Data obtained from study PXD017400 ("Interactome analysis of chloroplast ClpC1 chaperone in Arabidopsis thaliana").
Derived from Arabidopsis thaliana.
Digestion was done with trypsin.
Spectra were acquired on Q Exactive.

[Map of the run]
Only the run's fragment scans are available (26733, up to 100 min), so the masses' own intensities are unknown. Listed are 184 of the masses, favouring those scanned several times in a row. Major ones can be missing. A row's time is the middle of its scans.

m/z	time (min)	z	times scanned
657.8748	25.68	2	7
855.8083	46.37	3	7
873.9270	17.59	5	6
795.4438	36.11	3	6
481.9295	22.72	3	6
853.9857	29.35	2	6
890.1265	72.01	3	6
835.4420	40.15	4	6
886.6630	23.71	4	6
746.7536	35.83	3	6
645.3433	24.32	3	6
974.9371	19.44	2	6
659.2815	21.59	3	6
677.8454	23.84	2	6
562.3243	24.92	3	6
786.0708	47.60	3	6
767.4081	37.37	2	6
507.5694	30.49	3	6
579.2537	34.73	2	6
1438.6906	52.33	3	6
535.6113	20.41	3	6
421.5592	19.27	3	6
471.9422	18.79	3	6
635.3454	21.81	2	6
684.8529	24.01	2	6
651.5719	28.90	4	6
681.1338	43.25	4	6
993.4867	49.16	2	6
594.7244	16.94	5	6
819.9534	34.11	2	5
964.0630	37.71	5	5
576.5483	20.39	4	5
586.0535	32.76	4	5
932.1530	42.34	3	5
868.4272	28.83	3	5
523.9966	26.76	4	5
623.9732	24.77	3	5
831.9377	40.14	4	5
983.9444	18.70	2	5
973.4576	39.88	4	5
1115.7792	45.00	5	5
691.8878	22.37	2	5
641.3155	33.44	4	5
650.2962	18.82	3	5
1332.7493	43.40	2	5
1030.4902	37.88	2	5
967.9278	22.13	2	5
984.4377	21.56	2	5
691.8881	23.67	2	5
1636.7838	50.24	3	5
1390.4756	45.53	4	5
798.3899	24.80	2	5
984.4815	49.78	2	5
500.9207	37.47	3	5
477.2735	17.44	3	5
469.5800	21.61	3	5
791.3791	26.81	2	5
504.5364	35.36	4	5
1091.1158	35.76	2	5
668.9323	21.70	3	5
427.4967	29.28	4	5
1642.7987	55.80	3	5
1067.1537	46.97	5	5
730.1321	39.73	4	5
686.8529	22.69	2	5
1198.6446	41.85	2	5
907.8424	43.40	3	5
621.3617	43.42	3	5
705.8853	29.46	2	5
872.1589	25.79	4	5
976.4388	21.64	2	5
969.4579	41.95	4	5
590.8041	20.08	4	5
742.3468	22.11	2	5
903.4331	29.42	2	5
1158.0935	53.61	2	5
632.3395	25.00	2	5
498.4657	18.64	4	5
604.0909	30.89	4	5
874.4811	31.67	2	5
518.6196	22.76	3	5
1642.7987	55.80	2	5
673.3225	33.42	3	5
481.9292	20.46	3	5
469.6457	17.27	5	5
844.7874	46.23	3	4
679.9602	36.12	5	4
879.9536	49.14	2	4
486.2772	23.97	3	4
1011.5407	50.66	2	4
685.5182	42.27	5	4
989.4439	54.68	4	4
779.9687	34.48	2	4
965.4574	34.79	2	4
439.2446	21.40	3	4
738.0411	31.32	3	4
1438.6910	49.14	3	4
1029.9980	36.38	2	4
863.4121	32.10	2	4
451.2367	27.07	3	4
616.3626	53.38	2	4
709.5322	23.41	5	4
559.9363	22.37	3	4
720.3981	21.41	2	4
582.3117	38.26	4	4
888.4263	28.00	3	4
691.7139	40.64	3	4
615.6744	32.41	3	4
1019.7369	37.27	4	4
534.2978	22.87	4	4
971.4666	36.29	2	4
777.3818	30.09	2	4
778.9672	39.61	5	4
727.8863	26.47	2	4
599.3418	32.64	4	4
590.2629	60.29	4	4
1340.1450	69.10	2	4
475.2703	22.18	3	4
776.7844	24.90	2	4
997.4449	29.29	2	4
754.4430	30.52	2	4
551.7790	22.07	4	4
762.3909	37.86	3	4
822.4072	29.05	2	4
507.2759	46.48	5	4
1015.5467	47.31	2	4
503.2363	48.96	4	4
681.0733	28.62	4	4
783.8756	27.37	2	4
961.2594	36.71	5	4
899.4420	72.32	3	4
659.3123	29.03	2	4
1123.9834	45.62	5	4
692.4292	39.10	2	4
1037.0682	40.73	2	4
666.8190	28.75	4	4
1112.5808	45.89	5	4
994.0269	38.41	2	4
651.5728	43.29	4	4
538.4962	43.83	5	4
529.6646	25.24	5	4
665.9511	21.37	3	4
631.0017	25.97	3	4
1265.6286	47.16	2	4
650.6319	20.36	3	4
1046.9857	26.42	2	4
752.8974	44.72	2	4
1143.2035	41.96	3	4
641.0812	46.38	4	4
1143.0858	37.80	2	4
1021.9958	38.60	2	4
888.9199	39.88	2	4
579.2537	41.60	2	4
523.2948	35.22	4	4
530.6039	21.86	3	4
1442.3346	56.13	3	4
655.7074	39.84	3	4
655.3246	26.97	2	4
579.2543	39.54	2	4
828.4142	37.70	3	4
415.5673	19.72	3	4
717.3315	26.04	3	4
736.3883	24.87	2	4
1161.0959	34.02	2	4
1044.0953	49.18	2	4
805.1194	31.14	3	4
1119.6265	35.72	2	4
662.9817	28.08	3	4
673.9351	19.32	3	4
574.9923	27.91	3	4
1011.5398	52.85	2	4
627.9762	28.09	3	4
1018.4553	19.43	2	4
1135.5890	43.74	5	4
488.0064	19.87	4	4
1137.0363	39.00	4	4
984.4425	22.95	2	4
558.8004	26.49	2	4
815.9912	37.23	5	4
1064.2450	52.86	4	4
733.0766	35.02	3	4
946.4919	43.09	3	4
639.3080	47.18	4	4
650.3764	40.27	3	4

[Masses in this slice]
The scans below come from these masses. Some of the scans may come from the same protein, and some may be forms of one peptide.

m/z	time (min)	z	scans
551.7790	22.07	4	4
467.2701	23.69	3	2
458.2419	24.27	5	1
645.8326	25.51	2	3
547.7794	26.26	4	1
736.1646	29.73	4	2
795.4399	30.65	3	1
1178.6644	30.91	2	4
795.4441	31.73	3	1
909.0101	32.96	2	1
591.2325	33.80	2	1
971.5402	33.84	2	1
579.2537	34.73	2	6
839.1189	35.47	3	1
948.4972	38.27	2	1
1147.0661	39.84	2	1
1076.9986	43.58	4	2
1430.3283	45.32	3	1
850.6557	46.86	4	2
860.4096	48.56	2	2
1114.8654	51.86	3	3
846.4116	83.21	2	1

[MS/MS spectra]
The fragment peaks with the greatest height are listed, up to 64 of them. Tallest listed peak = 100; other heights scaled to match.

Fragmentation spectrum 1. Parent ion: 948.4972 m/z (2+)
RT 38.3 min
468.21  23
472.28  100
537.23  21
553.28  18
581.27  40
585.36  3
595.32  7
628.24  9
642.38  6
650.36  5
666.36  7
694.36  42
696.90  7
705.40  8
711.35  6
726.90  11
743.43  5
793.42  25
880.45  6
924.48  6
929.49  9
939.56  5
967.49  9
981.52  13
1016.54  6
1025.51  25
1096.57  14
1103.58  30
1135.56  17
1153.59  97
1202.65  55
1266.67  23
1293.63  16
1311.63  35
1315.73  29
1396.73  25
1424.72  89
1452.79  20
Candidates:
- SDIQHIVSSWTGIPVEK [99%]
Protein: Chaperone protein ClpC1, chloroplastic (CLPC1, Q9FI56)
Peak identities: y4 = 472.28 | y5 = 585.36 | y6 = 642.38 | y7 = 743.43 | y9 = 1016.54 | y10 = 1103.58 | y11 = 1202.65 | y12 = 1315.73 | y13 = 1452.79 | y13(2+) = 726.90 | b5 = 581.27 | b6 = 694.36 | b7 = 793.42 | b8 = 880.45 | b9 = 967.49 | b12 = 1311.63 | b13 = 1424.72 | b10-H2O = 1135.56 | b12-H2O = 1293.63 | a6 = 666.36 | a13 = 1396.73

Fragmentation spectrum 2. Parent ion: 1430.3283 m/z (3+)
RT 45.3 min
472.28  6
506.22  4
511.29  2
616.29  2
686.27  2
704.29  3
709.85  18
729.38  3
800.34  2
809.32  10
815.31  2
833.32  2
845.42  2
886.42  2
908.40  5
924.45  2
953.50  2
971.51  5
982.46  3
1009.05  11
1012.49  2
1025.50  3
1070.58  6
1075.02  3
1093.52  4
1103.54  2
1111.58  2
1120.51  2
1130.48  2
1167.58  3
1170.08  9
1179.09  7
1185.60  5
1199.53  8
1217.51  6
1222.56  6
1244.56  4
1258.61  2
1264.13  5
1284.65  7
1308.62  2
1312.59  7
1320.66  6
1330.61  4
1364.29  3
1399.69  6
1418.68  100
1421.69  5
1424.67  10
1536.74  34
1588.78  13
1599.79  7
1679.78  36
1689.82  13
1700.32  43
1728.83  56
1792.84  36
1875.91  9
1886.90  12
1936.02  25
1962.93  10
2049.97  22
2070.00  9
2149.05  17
Candidates:
- AESETGEEGPMVTESDIQHIVSSWTGIPVEK[Carbamidomethyl]VSTDESDR [85%]
Protein: Chaperone protein ClpC1, chloroplastic (CLPC1, Q9FI56)
Peak identities: y4 = 506.22 | y7 = 809.32 | y8 = 908.40 | y9 = 1093.52 | y10 = 1222.56 | y12 = 1418.68 | y12(2+) = 709.85 | y14 = 1588.78 | y15 = 1689.82 | y15(2+) = 845.42 | y16 = 1875.91 | y17 = 1962.93 | y18 = 2049.97 | y18(2+) = 1025.50 | y19 = 2149.05 | y19(2+) = 1075.02 | y22(2+) = 1264.13 | y23(2+) = 1320.66 | y25(2+) = 1421.69 | y27(2+) = 1536.74 | y30(2+) = 1700.32 | y31(2+) = 1728.83 | b7 = 704.29 | b8 = 833.32 | b12 = 1217.51 | b21(2+) = 1120.51 | b7-H2O = 686.27 | b8-H2O = 815.31 | prec-NH3(3+) = 1424.67 | internal-PVEK[Carbamidomethyl] = 511.29

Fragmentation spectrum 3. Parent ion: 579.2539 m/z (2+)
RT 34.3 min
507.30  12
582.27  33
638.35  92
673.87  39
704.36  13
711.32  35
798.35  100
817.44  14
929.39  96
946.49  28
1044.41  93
Candidates:
- LDMSEFMER [99%]
Protein: Chaperone protein ClpC1, chloroplastic (CLPC1, Q9FI56) (or a close relative)
Peak identities: y4 = 582.27 | y5 = 711.32 | y6 = 798.35 | y7 = 929.39 | y8 = 1044.41

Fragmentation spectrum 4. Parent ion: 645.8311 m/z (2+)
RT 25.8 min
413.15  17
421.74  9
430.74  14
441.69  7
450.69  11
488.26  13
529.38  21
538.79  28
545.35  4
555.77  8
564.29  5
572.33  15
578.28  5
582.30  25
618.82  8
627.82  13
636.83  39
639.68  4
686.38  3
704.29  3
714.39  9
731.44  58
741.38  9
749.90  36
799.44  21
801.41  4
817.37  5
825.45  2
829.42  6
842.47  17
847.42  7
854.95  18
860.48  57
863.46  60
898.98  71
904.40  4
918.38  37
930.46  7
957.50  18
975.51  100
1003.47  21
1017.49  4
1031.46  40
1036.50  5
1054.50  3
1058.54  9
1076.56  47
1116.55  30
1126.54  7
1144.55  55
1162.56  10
Candidates:
- [Formyl]-VSTDESDRLLK [85%]
Protein: Chaperone protein ClpC1, chloroplastic (CLPC1, Q9FI56)
Peak identities: y4 = 529.38 | y6 = 731.44 | y7 = 860.48 | y7(2+) = 430.74 | y8 = 975.51 | y8(2+) = 488.26 | y9 = 1076.56 | y9(2+) = 538.79 | y10(2+) = 582.30 | b8 = 918.38 | b9 = 1031.46 | b10 = 1144.55 | y7-H2O = 842.47 | y7-H2O(2+) = 421.74 | y8-H2O = 957.50 | y9-H2O = 1058.54 | b8-H2O(2+) = 450.69 | b10-H2O = 1126.54 | a9 = 1003.47 | a10 = 1116.55 | prec-H2O(2+) = 636.83

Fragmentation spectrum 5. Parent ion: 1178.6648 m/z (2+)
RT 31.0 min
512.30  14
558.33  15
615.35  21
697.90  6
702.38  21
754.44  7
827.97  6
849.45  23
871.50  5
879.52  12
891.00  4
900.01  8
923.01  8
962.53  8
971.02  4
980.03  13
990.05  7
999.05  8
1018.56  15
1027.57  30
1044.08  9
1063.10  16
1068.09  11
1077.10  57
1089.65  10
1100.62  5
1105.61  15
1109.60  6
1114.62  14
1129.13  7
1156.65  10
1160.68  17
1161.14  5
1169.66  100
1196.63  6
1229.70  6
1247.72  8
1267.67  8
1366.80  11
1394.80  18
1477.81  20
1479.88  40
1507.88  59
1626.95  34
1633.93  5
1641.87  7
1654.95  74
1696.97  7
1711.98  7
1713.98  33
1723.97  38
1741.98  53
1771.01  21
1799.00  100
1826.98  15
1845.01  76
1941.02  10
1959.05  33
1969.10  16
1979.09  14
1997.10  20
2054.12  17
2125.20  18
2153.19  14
Candidates:
- VGLKNPNRPIASFIFSGPTGVGK [99%]
Protein: Chaperone protein ClpC1, chloroplastic (CLPC1, Q9FI56) (or a close relative)
Peak identities: y6 = 558.33 | y7 = 615.35 | y8 = 702.38 | y9 = 849.45 | y10 = 962.53 | y11 = 1109.60 | y12 = 1196.63 | y13 = 1267.67 | y15 = 1477.81 | y18 = 1845.01 | y18(2+) = 923.01 | y19 = 1959.05 | y19(2+) = 980.03 | y20(2+) = 1044.08 | y21(2+) = 1100.62 | y22(2+) = 1129.13 | b8 = 879.52 | b10 = 1089.65 | b12 = 1247.72 | b13 = 1394.80 | b13(2+) = 697.90 | b14 = 1507.88 | b14(2+) = 754.44 | b15 = 1654.95 | b15(2+) = 827.97 | b16 = 1741.98 | b16(2+) = 871.50 | b17 = 1799.00 | b17(2+) = 900.01 | b19 = 1997.10 | b19(2+) = 999.05 | b20 = 2054.12 | b20(2+) = 1027.57 | b21 = 2153.19 | b21(2+) = 1077.10 | b22(2+) = 1105.61 | y18-H2O = 1826.98 | y19-H2O = 1941.02 | y19-H2O(2+) = 971.02 | b12-H2O = 1229.70 | b16-H2O = 1723.97 | b17-H2O(2+) = 891.00 | b19-H2O = 1979.09 | b19-H2O(2+) = 990.05 | b20-H2O(2+) = 1018.56 | b21-H2O(2+) = 1068.09 | a13 = 1366.80 | a14 = 1479.88 | a15 = 1626.95 | a16 = 1713.98 | a17 = 1771.01 | a19 = 1969.10 | a21 = 2125.20 | prec-H2O(2+) = 1169.66

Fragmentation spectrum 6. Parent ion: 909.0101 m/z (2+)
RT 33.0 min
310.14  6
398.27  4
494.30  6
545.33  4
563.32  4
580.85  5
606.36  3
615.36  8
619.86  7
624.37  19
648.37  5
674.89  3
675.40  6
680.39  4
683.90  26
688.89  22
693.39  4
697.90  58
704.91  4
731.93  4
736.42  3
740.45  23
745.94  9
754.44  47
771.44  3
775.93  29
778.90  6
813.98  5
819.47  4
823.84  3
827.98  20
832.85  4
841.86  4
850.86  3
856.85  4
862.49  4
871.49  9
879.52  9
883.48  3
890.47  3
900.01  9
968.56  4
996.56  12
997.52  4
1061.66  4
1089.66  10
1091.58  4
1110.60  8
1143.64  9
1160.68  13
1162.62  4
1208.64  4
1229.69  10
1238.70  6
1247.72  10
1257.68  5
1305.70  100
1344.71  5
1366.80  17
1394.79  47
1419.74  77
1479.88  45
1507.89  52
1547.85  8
Compared with scan 5, the neutral mass is about 539.31 Da lighter. Recurring here: scan 5's b10, b12, b13, b13(2+), b14, b14(2+), b15(2+) and b16(2+). Shifted by that mass: scan 5's y9 to 310.14 (y3 here), y18 to 1305.70 (y12 here), y19 to 1419.74 (y13 here).
Candidates:
- VGLKNPNRPIASFIFSG [99%]
Protein: Chaperone protein ClpC1, chloroplastic (CLPC1, Q9FI56) (or a close relative)
Peak identities: y3 = 310.14 | y11 = 1208.64 | y12 = 1305.70 | y13 = 1419.74 | y14 = 1547.85 | b4 = 398.27 | b8 = 879.52 | b10 = 1089.66 | b10(2+) = 545.33 | b11(2+) = 580.85 | b12 = 1247.72 | b12(2+) = 624.37 | b13 = 1394.79 | b13(2+) = 697.90 | b14 = 1507.89 | b14(2+) = 754.44 | b15(2+) = 827.98 | b16(2+) = 871.49 | b5-H2O = 494.30 | b8-NH3 = 862.49 | b12-H2O(2+) = 615.36 | b13-H2O(2+) = 688.89 | b14-NH3(2+) = 745.94 | b15-NH3(2+) = 819.47 | a10 = 1061.66 | a13 = 1366.80 | a14 = 1479.88 | prec-H2O(2+) = 900.01

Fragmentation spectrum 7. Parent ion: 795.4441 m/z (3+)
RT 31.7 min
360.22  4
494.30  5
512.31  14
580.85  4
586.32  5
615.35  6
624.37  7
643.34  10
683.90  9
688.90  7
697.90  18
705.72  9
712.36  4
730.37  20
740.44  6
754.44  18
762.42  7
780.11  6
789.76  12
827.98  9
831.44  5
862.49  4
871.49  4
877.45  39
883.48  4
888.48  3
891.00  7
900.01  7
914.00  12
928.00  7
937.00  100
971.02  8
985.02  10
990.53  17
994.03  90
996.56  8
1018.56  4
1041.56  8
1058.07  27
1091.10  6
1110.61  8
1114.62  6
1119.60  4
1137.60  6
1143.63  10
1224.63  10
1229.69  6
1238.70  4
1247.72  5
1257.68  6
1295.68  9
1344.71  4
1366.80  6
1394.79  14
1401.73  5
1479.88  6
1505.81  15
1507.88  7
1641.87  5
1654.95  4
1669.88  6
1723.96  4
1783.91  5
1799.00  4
Against scan 5, this peptide measures about 28.00 Da heavier. The peaks in common include scan 5's b13(2+), b14, b14(2+), b15, b15(2+), b16(2+), b17 and b17(2+). Shifted by that mass, divided by the ion's charge: that scan's b20(2+) to 1041.56, b21(2+) to 1091.10, b22(2+) to 1119.60, y6 to 586.32, y7 to 643.34.
Candidates:
- VGLKNPNRPIASFIFSGPT[Formyl]GVGK [85%]
Protein: Chaperone protein ClpC1, chloroplastic (CLPC1, Q9FI56) (or a close relative)
Peak identities: y6 = 586.32 | y7 = 643.34 | y8 = 730.37 | y9 = 877.45 | y10 = 990.53 | y11 = 1137.60 | y12 = 1224.63 | y13 = 1295.68 | y15 = 1505.81 | y17(2+) = 888.48 | y18(2+) = 937.00 | y19(2+) = 994.03 | y20(2+) = 1058.07 | y20(3+) = 705.72 | y21(2+) = 1114.62 | y22(3+) = 762.42 | b5 = 512.31 | b11(2+) = 580.85 | b12 = 1247.72 | b12(2+) = 624.37 | b13 = 1394.79 | b13(2+) = 697.90 | b14 = 1507.88 | b14(2+) = 754.44 | b15 = 1654.95 | b15(2+) = 827.98 | b16(2+) = 871.49 | b17 = 1799.00 | b17(2+) = 900.01 | b20(2+) = 1041.56 | b21(2+) = 1091.10 | b22(2+) = 1119.60 | y8-H2O = 712.36 | y18-H2O(2+) = 928.00 | y19-H2O(2+) = 985.02 | b8-NH3 = 862.49 | b12-H2O(2+) = 615.35 | b13-H2O(2+) = 688.90 | b16-H2O = 1723.96 | b17-H2O(2+) = 891.00 | b22-H2O(2+) = 1110.61 | a13 = 1366.80 | a14 = 1479.88 | prec-NH3(3+) = 789.76

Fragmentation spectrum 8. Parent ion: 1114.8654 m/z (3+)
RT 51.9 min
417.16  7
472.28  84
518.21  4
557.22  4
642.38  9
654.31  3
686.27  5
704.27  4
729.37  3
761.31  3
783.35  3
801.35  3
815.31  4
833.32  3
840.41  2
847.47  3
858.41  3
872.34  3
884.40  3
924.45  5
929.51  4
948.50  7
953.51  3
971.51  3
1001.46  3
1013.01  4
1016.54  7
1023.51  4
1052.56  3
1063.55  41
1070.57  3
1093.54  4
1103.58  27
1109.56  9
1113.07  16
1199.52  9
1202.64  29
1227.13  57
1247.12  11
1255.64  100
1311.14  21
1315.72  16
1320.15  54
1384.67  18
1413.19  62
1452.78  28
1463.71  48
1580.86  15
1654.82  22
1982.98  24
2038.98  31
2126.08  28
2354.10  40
Relative to scan 2, the neutral mass is about 946.39 Da lighter. Recurring here: that scan's b7 and b8. Moved by the same mass: that scan's y14 to 642.38 (y6 here), y16 to 929.51 (y8 here), y17 to 1016.54 (y9 here), y18 to 1103.58 (y10 here), y19 to 1202.64 (y11 here).
Candidates:
- AESETGEEGPMVTESDIQHIVSSWTGIPVEK [99%]
Protein: Chaperone protein ClpC1, chloroplastic (CLPC1, Q9FI56)
Peak identities: y4 = 472.28 | y6 = 642.38 | y8 = 929.51 | y9 = 1016.54 | y10 = 1103.58 | y11 = 1202.64 | y12 = 1315.72 | y13 = 1452.78 | y14 = 1580.86 | y15(2+) = 847.47 | y17(2+) = 948.50 | y18(2+) = 1013.01 | y19 = 2126.08 | y19(2+) = 1063.55 | y20(2+) = 1113.07 | y22(2+) = 1227.13 | y23(2+) = 1255.64 | y24(2+) = 1320.15 | y25(2+) = 1384.67 | y26(2+) = 1413.19 | y27(2+) = 1463.71 | b4 = 417.16 | b5 = 518.21 | b7 = 704.27 | b8 = 833.32 | y23-NH3(2+) = 1247.12 | y24-H2O(2+) = 1311.14 | b6-H2O = 557.22 | b7-H2O = 686.27 | b8-H2O = 815.31 | b9-H2O = 872.34

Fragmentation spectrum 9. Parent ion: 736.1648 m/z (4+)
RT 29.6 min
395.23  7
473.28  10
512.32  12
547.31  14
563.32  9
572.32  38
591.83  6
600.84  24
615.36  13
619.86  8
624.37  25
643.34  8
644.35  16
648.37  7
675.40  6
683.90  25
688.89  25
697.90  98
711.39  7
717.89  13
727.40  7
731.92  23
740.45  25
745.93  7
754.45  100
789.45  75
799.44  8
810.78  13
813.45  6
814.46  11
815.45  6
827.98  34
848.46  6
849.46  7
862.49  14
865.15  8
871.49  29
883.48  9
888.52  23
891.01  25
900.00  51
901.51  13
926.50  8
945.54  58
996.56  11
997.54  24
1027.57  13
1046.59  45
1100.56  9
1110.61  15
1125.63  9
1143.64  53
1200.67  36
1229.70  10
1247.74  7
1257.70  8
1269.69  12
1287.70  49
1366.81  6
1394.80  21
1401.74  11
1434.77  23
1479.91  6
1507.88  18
Candidates:
- VGLKNPNRPIASFIFSGPTGVGK[Carbamidomethyl]SELAK [35%]
Protein: Chaperone protein ClpC1, chloroplastic (CLPC1, Q9FI56) (or a close relative), if the peptide is right
Peak identities: y5 = 547.31 | y7 = 789.45 | y7(2+) = 395.23 | y8 = 888.52 | y9 = 945.54 | y9(2+) = 473.28 | y10 = 1046.59 | y11 = 1143.64 | y11(2+) = 572.32 | y12 = 1200.67 | y12(2+) = 600.84 | y13 = 1287.70 | y13(2+) = 644.35 | y14 = 1434.77 | y14(2+) = 717.89 | y23(3+) = 810.78 | y27(4+) = 711.39 | b5 = 512.32 | b12 = 1247.74 | b12(2+) = 624.37 | b13 = 1394.80 | b13(2+) = 697.90 | b14 = 1507.88 | b14(2+) = 754.45 | b15(2+) = 827.98 | b16(2+) = 871.49 | b17(2+) = 900.00 | b20(2+) = 1027.57 | y11-H2O = 1125.63 | y11-H2O(2+) = 563.32 | y12-H2O(2+) = 591.83 | y13-H2O = 1269.69 | b8-NH3 = 862.49 | b12-H2O(2+) = 615.36 | b13-H2O(2+) = 688.89 | b14-NH3(2+) = 745.93 | b17-H2O(2+) = 891.01

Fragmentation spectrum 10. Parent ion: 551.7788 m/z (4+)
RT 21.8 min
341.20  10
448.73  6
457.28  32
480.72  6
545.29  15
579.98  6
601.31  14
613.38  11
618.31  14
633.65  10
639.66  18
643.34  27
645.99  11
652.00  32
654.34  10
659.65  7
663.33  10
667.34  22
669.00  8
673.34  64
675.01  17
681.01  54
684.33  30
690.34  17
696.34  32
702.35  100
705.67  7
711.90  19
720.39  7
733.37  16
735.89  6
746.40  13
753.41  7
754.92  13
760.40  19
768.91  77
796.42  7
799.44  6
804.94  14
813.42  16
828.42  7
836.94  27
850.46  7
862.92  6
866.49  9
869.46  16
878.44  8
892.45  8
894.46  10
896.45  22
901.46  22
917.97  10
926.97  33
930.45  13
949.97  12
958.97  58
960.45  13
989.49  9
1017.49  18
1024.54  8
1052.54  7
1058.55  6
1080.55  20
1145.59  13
Candidates:
- VSTDESDRLLKM[Oxidation]EETLH[Carbamidomethyl]K [45%]
- VSTDESDRLLKM[Oxidation]EETLHK[Carbamidomethyl] [15%]
- VSTDESDRLLKM[Oxidation]EE[Carbamidomethyl]TLHK [10%]
- VSTDESDRLLKM[Oxidation]E[Carbamidomethyl]ETLHK [10%]
Protein: Chaperone protein ClpC1, chloroplastic (CLPC1, Q9FI56), if the peptide is right
Peak identities under the best match: y2 = 341.20 | y6 = 813.42 | y7 = 960.45 | y7(2+) = 480.72 | y9(2+) = 601.31 | y11(2+) = 735.89 | y13(2+) = 836.94 | y14(2+) = 901.46 | y15(2+) = 958.97 | y15(3+) = 639.66 | y16(3+) = 673.34 | y17(3+) = 702.35 | b12(2+) = 696.34 | y5-NH3 = 667.34 | y7-CH4SO = 896.45 | y7-CH4SO(2+) = 448.73 | y8-CH4SO = 1024.54 | y13-CH4SO(2+) = 804.94 | y13-NH3(2+) = 828.42 | y14-CH4SO(2+) = 869.46 | y14-H2O(2+) = 892.45 | y15-CH4SO(2+) = 926.97 | y15-H2O(2+) = 949.97

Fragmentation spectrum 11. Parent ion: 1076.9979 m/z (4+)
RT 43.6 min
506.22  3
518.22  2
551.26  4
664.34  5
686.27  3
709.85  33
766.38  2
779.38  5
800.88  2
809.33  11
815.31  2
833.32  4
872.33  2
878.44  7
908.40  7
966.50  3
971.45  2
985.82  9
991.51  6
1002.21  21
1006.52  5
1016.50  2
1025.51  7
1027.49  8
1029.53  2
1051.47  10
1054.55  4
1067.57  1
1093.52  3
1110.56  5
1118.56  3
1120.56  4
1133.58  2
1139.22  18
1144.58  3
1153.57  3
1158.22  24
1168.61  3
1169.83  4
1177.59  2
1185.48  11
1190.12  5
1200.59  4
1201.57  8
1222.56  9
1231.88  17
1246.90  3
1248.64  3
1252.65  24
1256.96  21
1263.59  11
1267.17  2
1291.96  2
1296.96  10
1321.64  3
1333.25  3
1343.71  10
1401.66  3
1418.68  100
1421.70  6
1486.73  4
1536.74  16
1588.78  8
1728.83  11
Candidates:
- AESETGEEGPM[Oxidation]VTESDIQHIVSSWTGIPVEK[Carbamidomethyl]VSTDESDR [40%]
Protein: Chaperone protein ClpC1, chloroplastic (CLPC1, Q9FI56), if the peptide is right
Peak identities: y4 = 506.22 | y7 = 809.33 | y8 = 908.40 | y9 = 1093.52 | y10 = 1222.56 | y11 = 1321.64 | y12 = 1418.68 | y12(2+) = 709.85 | y13(2+) = 766.38 | y14 = 1588.78 | y25(2+) = 1421.70 | y27(2+) = 1536.74 | y30(3+) = 1139.22 | y31(3+) = 1158.22 | y35(3+) = 1296.96 | b5 = 518.22 | b8 = 833.32 | y12-NH3 = 1401.66 | y18-H2O(2+) = 1016.50 | b7-H2O = 686.27 | b8-H2O = 815.31 | b9-H2O = 872.33

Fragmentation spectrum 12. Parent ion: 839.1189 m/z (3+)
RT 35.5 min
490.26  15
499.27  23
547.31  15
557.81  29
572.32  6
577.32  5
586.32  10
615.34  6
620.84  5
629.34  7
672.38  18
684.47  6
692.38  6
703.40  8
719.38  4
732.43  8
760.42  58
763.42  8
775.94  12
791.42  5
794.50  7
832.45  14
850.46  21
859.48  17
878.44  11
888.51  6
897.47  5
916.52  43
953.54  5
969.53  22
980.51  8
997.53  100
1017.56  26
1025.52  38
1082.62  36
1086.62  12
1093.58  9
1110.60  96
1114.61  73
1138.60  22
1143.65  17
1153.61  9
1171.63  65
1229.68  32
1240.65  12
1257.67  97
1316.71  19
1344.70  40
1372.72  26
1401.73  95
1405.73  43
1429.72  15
Candidates:
- NPNRPIASFIFSGPTGVGK[Formyl]SELAK [90%]
Protein: Chaperone protein ClpC1, chloroplastic (CLPC1, Q9FI56) (or a close relative)
Peak identities: y5 = 547.31 | y6 = 703.40 | y7 = 760.42 | y8 = 859.48 | y9 = 916.52 | y10 = 1017.56 | y11 = 1114.61 | y11(2+) = 557.81 | y12 = 1171.63 | y12(2+) = 586.32 | y14 = 1405.73 | b6 = 692.38 | b7 = 763.42 | b8 = 850.46 | b9 = 997.53 | b9(2+) = 499.27 | b10 = 1110.60 | b11 = 1257.67 | b11(2+) = 629.34 | b12 = 1344.70 | b13 = 1401.73 | y12-H2O = 1153.61 | y12-H2O(2+) = 577.32 | b8-H2O = 832.45 | b9-NH3 = 980.51 | b9-H2O(2+) = 490.26 | b10-NH3 = 1093.58 | b11-NH3 = 1240.65 | b11-NH3(2+) = 620.84 | b15-H2O(2+) = 791.42 | a9 = 969.53 | a10 = 1082.62 | a11 = 1229.68 | a12 = 1316.71

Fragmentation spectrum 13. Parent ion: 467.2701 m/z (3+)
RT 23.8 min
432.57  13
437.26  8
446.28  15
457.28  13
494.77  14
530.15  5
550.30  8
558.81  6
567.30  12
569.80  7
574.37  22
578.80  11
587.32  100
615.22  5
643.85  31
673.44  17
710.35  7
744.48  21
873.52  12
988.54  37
Candidates:
- IIGQDEAVKAISR [99%]
Protein: Chaperone protein ClpC1, chloroplastic (CLPC1, Q9FI56)
Peak identities: y4 = 446.28 | y5 = 574.37 | y6 = 673.44 | y7 = 744.48 | y8 = 873.52 | y8(2+) = 437.26 | y9 = 988.54 | y9(2+) = 494.77 | y10(2+) = 558.81 | y11(2+) = 587.32 | y12(2+) = 643.85 | y11-NH3(2+) = 578.80

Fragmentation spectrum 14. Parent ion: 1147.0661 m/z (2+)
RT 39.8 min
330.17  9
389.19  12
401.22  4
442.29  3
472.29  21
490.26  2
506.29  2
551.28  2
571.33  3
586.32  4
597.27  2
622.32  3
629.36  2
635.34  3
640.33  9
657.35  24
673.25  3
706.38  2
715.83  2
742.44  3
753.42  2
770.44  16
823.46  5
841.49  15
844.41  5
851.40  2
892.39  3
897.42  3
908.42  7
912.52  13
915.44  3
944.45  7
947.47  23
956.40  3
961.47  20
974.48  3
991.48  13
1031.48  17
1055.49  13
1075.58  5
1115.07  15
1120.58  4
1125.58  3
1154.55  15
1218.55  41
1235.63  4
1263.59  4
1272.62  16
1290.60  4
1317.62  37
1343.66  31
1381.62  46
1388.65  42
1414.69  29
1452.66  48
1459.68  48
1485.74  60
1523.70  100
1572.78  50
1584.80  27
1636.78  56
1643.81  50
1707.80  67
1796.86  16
Candidates:
- SELAK[Carbamidomethyl]ALAAYYFGSEEAM[Oxidation]IR [35%]
Protein: Chaperone protein ClpC1, chloroplastic (CLPC1, Q9FI56) (or a close relative), if the peptide is right
Peak identities: y7 = 851.40 | y8 = 908.42 | y9 = 1055.49 | y10 = 1218.55 | y11 = 1381.62 | y12 = 1452.66 | y13 = 1523.70 | y14 = 1636.78 | y15 = 1707.80 | b3 = 330.17 | b5 = 586.32 | b6 = 657.35 | b7 = 770.44 | b8 = 841.49 | b9 = 912.52 | b10 = 1075.58 | y5-CH4SO = 571.33 | y9-CH4SO = 991.48 | y10-CH4SO = 1154.55 | y11-CH4SO = 1317.62 | y12-CH4SO = 1388.65 | y13-CH4SO = 1459.68 | y14-CH4SO = 1572.78 | y15-CH4SO = 1643.81 | b6-NH3 = 640.33 | b7-NH3 = 753.42 | b8-H2O = 823.46 | a6 = 629.36 | prec-CH4SO(2+) = 1115.07

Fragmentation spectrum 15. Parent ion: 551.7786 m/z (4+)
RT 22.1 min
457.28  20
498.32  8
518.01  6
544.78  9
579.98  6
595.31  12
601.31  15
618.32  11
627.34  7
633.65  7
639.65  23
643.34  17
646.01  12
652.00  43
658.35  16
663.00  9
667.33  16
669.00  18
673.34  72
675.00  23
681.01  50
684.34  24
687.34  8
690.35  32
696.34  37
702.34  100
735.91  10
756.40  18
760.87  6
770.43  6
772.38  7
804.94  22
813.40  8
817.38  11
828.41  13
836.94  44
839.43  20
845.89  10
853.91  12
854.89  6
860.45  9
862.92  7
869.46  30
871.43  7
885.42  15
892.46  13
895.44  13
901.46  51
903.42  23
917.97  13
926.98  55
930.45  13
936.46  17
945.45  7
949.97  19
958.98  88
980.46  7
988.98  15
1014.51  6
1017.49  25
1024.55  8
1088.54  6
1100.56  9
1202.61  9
Candidates:
- VSTDESDRLLK[Carbamidomethyl]M[Oxidation]EETLHK [65%]
Protein: Chaperone protein ClpC1, chloroplastic (CLPC1, Q9FI56), if the peptide is right
Peak identities: y5 = 627.34 | y6 = 756.40 | y7 = 903.42 | y8 = 1088.54 | y8(2+) = 544.78 | y9(2+) = 601.31 | y11(2+) = 735.91 | y13(2+) = 836.94 | y14(2+) = 901.46 | y15(2+) = 958.98 | y15(3+) = 639.65 | y16(3+) = 673.34 | y17(3+) = 702.34 | b14(2+) = 853.91 | y7-CH4SO = 839.43 | y7-H2O = 885.42 | y8-CH4SO = 1024.55 | y13-CH4SO(2+) = 804.94 | y13-NH3(2+) = 828.41 | y14-H2O(2+) = 892.46 | y15-CH4SO(2+) = 926.98 | y15-H2O(2+) = 949.97

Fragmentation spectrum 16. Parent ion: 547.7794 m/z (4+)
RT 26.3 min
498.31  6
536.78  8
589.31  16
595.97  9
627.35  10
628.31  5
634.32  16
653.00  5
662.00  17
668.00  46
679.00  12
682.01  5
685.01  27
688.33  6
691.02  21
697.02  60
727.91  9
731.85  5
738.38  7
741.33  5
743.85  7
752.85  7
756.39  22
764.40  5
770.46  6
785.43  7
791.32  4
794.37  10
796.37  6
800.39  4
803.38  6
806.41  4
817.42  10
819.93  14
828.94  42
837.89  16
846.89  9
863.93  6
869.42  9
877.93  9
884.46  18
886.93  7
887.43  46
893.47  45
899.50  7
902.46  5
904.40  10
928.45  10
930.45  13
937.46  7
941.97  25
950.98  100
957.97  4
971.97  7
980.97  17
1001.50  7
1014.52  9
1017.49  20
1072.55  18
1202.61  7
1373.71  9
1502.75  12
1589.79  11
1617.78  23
Candidates:
- VSTDESDRLLK[Carbamidomethyl]MEETLHK [75%]
Protein: Chaperone protein ClpC1, chloroplastic (CLPC1, Q9FI56), if the peptide is right
Peak identities: y5 = 627.35 | y6 = 756.39 | y7 = 887.43 | y8 = 1072.55 | y8(2+) = 536.78 | y11(2+) = 727.91 | y12(2+) = 785.43 | y13(2+) = 828.94 | y14(2+) = 893.47 | y14(3+) = 595.97 | y15(2+) = 950.98 | y15(3+) = 634.32 | y16(2+) = 1001.50 | y16(3+) = 668.00 | y17(3+) = 697.02 | y6-H2O = 738.38 | y7-H2O = 869.42 | y14-H2O(2+) = 884.46 | y15-H2O(2+) = 941.97

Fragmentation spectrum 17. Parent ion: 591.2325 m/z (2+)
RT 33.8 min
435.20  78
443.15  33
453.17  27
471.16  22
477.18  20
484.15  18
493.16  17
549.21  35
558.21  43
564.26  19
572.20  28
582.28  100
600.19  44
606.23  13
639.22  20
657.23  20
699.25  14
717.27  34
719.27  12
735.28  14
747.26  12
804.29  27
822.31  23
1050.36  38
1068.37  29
Compared with scan 3, the neutral mass is about 23.96 Da heavier. Shared peaks include that scan's y4. Shifted by that mass: scan 3's y5 to 735.28, y6 to 822.31, y8 to 1068.37.
Candidates:
- LDMSEFMER, carrying an aluminium ion in place of three protons (+23.958 Da) at an undetermined site [90%]
Protein: Chaperone protein ClpC1, chloroplastic (CLPC1, Q9FI56) (or a close relative)
Peak identities: y3 = 435.20 | y4 = 582.28 | y5 = 735.28 | y6 = 822.31 | y7(2+) = 477.18 | y8 = 1068.37 | b5 = 600.19 | b6 = 747.26 | y4-H2O = 564.26 | y5-H2O = 717.27 | y6-H2O = 804.29 | y8-H2O = 1050.36 | a5 = 572.20 | a6 = 719.27

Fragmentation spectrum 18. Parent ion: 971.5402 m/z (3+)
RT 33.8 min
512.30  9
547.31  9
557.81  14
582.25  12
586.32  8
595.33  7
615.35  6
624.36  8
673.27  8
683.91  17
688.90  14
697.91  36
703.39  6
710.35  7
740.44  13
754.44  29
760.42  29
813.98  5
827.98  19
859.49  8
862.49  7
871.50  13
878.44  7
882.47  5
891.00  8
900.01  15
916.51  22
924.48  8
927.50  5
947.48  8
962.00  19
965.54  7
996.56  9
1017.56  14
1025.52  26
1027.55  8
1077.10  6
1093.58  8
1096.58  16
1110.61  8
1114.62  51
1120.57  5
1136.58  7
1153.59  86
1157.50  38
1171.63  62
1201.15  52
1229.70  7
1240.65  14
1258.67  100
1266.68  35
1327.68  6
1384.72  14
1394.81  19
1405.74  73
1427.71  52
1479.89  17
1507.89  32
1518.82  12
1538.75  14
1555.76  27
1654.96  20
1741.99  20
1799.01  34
Candidates:
- VGLKNPNRPIASFIFSGPTGVGK[Formyl]SELAK [40%]
Protein: Chaperone protein ClpC1, chloroplastic (CLPC1, Q9FI56) (or a close relative), if the peptide is right
Peak identities: y5 = 547.31 | y6 = 703.39 | y7 = 760.42 | y8 = 859.49 | y9 = 916.51 | y10 = 1017.56 | y11 = 1114.62 | y11(2+) = 557.81 | y12 = 1171.63 | y12(2+) = 586.32 | y13 = 1258.67 | y14 = 1405.74 | y15 = 1518.82 | y23(2+) = 1201.15 | b12(2+) = 624.36 | b13 = 1394.81 | b13(2+) = 697.91 | b14 = 1507.89 | b14(2+) = 754.44 | b15 = 1654.96 | b15(2+) = 827.98 | b16 = 1741.99 | b16(2+) = 871.50 | b17 = 1799.01 | b17(2+) = 900.01 | b21(2+) = 1077.10 | y13-H2O = 1240.65 | b8-NH3 = 862.49 | b12-H2O = 1229.70 | b12-H2O(2+) = 615.35 | b13-H2O(2+) = 688.90 | b17-H2O(2+) = 891.00 | a14 = 1479.89 | prec-H2O(3+) = 965.54

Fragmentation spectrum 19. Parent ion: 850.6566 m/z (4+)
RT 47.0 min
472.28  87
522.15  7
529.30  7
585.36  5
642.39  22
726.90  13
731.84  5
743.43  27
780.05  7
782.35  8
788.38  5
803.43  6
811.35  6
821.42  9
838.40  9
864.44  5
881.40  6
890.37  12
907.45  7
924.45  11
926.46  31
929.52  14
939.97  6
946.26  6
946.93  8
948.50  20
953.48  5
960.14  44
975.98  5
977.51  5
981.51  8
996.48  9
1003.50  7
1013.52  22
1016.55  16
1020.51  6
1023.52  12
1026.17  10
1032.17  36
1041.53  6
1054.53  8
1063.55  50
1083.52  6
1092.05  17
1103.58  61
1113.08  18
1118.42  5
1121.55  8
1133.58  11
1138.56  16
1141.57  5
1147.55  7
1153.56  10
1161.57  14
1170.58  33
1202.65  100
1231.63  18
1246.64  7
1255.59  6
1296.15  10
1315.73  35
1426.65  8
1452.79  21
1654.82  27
Candidates:
- AESE[Carbamidomethyl]TGEEGPMVTESDIQHIVSSWTGIPVEK [5%]
- AESETGE[Carbamidomethyl]EGPMVTESDIQHIVSSWTGIPVEK [5%]
- AESETGEE[Carbamidomethyl]GPMVTESDIQHIVSSWTGIPVEK [5%]
- AE[Carbamidomethyl]SETGEEGPMVTESDIQHIVSSWTGIPVEK [5%]
Protein: Chaperone protein ClpC1, chloroplastic (CLPC1, Q9FI56), if the peptide is right
Peak identities under the best match: y4 = 472.28 | y5 = 585.36 | y6 = 642.39 | y7 = 743.43 | y8 = 929.52 | y9 = 1016.55 | y10 = 1103.58 | y11 = 1202.65 | y12 = 1315.73 | y13 = 1452.79 | y13(2+) = 726.90 | y17(2+) = 948.50 | y19(2+) = 1063.55 | y20(2+) = 1113.08 | y23-H2O(2+) = 1246.64

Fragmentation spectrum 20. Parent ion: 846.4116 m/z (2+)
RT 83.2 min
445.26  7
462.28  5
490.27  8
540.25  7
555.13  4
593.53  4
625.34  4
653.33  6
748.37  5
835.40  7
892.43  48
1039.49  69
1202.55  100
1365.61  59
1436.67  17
Candidates:
- ALAAYYFGSEEAMIR [99%]
Protein: Chaperone protein ClpC1, chloroplastic (CLPC1, Q9FI56) (or a close relative)
Peak identities: y6 = 748.37 | y7 = 835.40 | y8 = 892.43 | y9 = 1039.49 | y11 = 1365.61 | y12 = 1436.67 | b5 = 490.27 | b6 = 653.33 | b11 = 1202.55

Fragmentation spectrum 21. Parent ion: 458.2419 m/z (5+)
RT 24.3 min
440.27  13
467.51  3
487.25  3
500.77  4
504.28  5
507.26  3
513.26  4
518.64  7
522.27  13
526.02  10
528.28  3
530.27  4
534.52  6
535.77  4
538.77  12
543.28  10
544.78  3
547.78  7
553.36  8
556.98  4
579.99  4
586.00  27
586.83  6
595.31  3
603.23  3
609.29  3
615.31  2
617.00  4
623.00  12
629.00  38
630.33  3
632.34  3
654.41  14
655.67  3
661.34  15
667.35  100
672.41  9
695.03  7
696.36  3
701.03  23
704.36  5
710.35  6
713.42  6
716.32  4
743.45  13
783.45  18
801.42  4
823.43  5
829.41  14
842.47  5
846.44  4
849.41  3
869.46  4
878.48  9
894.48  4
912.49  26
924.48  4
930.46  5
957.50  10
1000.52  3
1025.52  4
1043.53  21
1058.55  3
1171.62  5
Candidates:
- VSTDESDRLLKMEETLHKR [99%]
Protein: Chaperone protein ClpC1, chloroplastic (CLPC1, Q9FI56)
Peak identities: y3 = 440.27 | y4 = 553.36 | y5 = 654.41 | y6 = 783.45 | y7 = 912.49 | y8 = 1043.53 | y8(2+) = 522.27 | y9 = 1171.62 | y12(3+) = 518.64 | y13(3+) = 556.98 | y14(2+) = 878.48 | y14(3+) = 586.00 | y15(3+) = 629.00 | y16(2+) = 1000.52 | y16(3+) = 667.35 | y17(3+) = 701.03 | y7-H2O = 894.48 | y8-H2O = 1025.52 | y8-H2O(2+) = 513.26 | y14-H2O(2+) = 869.46

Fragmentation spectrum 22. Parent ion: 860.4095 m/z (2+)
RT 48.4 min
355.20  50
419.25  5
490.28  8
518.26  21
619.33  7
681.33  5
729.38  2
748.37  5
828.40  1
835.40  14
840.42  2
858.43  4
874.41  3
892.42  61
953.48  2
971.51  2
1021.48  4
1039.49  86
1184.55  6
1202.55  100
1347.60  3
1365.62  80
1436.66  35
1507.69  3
Compared with scan 20, the neutral mass is about 28.00 Da heavier. The peaks in common include that scan's y6, y7, y8, y9, y11 and y12. Shifted by that mass: that scan's b5 to 518.26, b6 to 681.33.
Candidates:
- [Formyl]-ALAAYYFGSEEAMIR [90%]
Protein: Chaperone protein ClpC1, chloroplastic (CLPC1, Q9FI56) (or a close relative)
Peak identities: y3 = 419.25 | y4 = 490.28 | y5 = 619.33 | y6 = 748.37 | y7 = 835.40 | y8 = 892.42 | y9 = 1039.49 | y10 = 1202.55 | y11 = 1365.62 | y12 = 1436.66 | y13 = 1507.69 | b4 = 355.20 | b5 = 518.26 | b6 = 681.33 | b7 = 828.40 | y8-H2O = 874.41 | y9-H2O = 1021.48 | y10-H2O = 1184.55 | y11-H2O = 1347.60

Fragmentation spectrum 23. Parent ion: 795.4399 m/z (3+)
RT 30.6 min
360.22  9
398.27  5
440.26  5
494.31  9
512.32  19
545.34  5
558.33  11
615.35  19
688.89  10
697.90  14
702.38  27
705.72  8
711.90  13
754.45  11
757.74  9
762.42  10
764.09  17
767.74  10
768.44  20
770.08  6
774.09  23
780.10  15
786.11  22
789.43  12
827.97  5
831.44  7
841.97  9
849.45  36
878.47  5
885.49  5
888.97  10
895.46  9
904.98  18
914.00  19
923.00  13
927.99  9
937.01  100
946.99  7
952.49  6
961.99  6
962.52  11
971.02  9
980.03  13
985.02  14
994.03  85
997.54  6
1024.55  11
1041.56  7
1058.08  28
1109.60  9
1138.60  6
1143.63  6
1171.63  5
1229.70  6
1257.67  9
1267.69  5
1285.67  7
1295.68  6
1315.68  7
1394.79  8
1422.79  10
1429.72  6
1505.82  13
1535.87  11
The same precursor as scan 7. A modification may sit on another residue here, which would move the fragments between the two sites. Shared peaks include that scan's b20(2+), y13, y15, y18(2+), y19(2+), y20(2+), y20(3+) and y22(3+).
Candidates:
- VGLKNPNRPIAS[Formyl]FIFSGPTGVGK [85%]
Protein: Chaperone protein ClpC1, chloroplastic (CLPC1, Q9FI56) (or a close relative)
Peak identities: y4 = 360.22 | y6 = 558.33 | y7 = 615.35 | y8 = 702.38 | y9 = 849.45 | y10 = 962.52 | y11 = 1109.60 | y13 = 1295.68 | y15 = 1505.82 | y16(2+) = 831.44 | y18(2+) = 937.01 | y19(2+) = 994.03 | y20(2+) = 1058.08 | y20(3+) = 705.72 | y22(3+) = 762.42 | b4 = 398.27 | b5 = 512.32 | b8(2+) = 440.26 | b10(2+) = 545.34 | b13 = 1422.79 | b13(2+) = 711.90 | b14 = 1535.87 | b14(2+) = 768.44 | b15(2+) = 841.97 | b16(2+) = 885.49 | b17(2+) = 914.00 | b20(2+) = 1041.56 | y18-H2O(2+) = 927.99 | y19-H2O(2+) = 985.02 | b5-H2O = 494.31 | a13 = 1394.79 | prec-H2O(3+) = 789.43

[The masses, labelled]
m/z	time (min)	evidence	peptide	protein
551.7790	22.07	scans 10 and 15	VSTDESDRLLK[Carbamidomethyl]M[Oxidation]EETLHK (uncertain)	CLPC1, if the peptide is right
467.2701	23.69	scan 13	IIGQDEAVKAISR	CLPC1
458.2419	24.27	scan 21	VSTDESDRLLKMEETLHKR	CLPC1
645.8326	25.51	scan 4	[Formyl]-VSTDESDRLLK	CLPC1
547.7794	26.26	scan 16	VSTDESDRLLK[Carbamidomethyl]MEETLHK (uncertain)	CLPC1, if the peptide is right
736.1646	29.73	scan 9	VGLKNPNRPIASFIFSGPTGVGK[Carbamidomethyl]SELAK (only a guess)	CLPC1 (or a close relative), if the peptide is right
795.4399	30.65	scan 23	VGLKNPNRPIAS[Formyl]FIFSGPTGVGK	CLPC1 (or a close relative)
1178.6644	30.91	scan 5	VGLKNPNRPIASFIFSGPTGVGK	CLPC1 (or a close relative)
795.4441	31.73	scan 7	VGLKNPNRPIASFIFSGPT[Formyl]GVGK	CLPC1 (or a close relative)
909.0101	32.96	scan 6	VGLKNPNRPIASFIFSG	CLPC1 (or a close relative)
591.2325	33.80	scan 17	LDMSEFMER + an aluminium ion in place of three protons (+23.958 Da) (site open)	CLPC1 (or a close relative)
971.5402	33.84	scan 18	VGLKNPNRPIASFIFSGPTGVGK[Formyl]SELAK (only a guess)	CLPC1 (or a close relative), if the peptide is right
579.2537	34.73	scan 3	LDMSEFMER	CLPC1 (or a close relative)
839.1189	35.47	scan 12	NPNRPIASFIFSGPTGVGK[Formyl]SELAK	CLPC1 (or a close relative)
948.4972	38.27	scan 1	SDIQHIVSSWTGIPVEK	CLPC1
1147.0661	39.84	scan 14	SELAK[Carbamidomethyl]ALAAYYFGSEEAM[Oxidation]IR (only a guess)	CLPC1 (or a close relative), if the peptide is right
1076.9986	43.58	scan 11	AESETGEEGPM[Oxidation]VTESDIQHIVSSWTGIPVEK[Carbamidomethyl]VSTDESDR (only a guess)	CLPC1, if the peptide is right
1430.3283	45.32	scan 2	AESETGEEGPMVTESDIQHIVSSWTGIPVEK[Carbamidomethyl]VSTDESDR	CLPC1
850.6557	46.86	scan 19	AESE[Carbamidomethyl]TGEEGPMVTESDIQHIVSSWTGIPVEK (only a guess)	CLPC1, if the peptide is right
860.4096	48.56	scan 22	[Formyl]-ALAAYYFGSEEAMIR	CLPC1 (or a close relative)
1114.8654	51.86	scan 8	AESETGEEGPMVTESDIQHIVSSWTGIPVEK	CLPC1
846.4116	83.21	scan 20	ALAAYYFGSEEAMIR	CLPC1 (or a close relative)

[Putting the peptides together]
- Scans 1, 2, 3, 4, 5, 6, 7, 8, 12, 13, 17, 20, 21, 22 and 23: 11 peptides of Chaperone protein ClpC1, chloroplastic (CLPC1, Q9FI56). These scans cover residues 560-622 and 629-680 of its 929 residues. 5 of the peptides could also come from a close relative. Scans 9, 10, 11, 14, 15, 16, 18 and 19 may belong here too.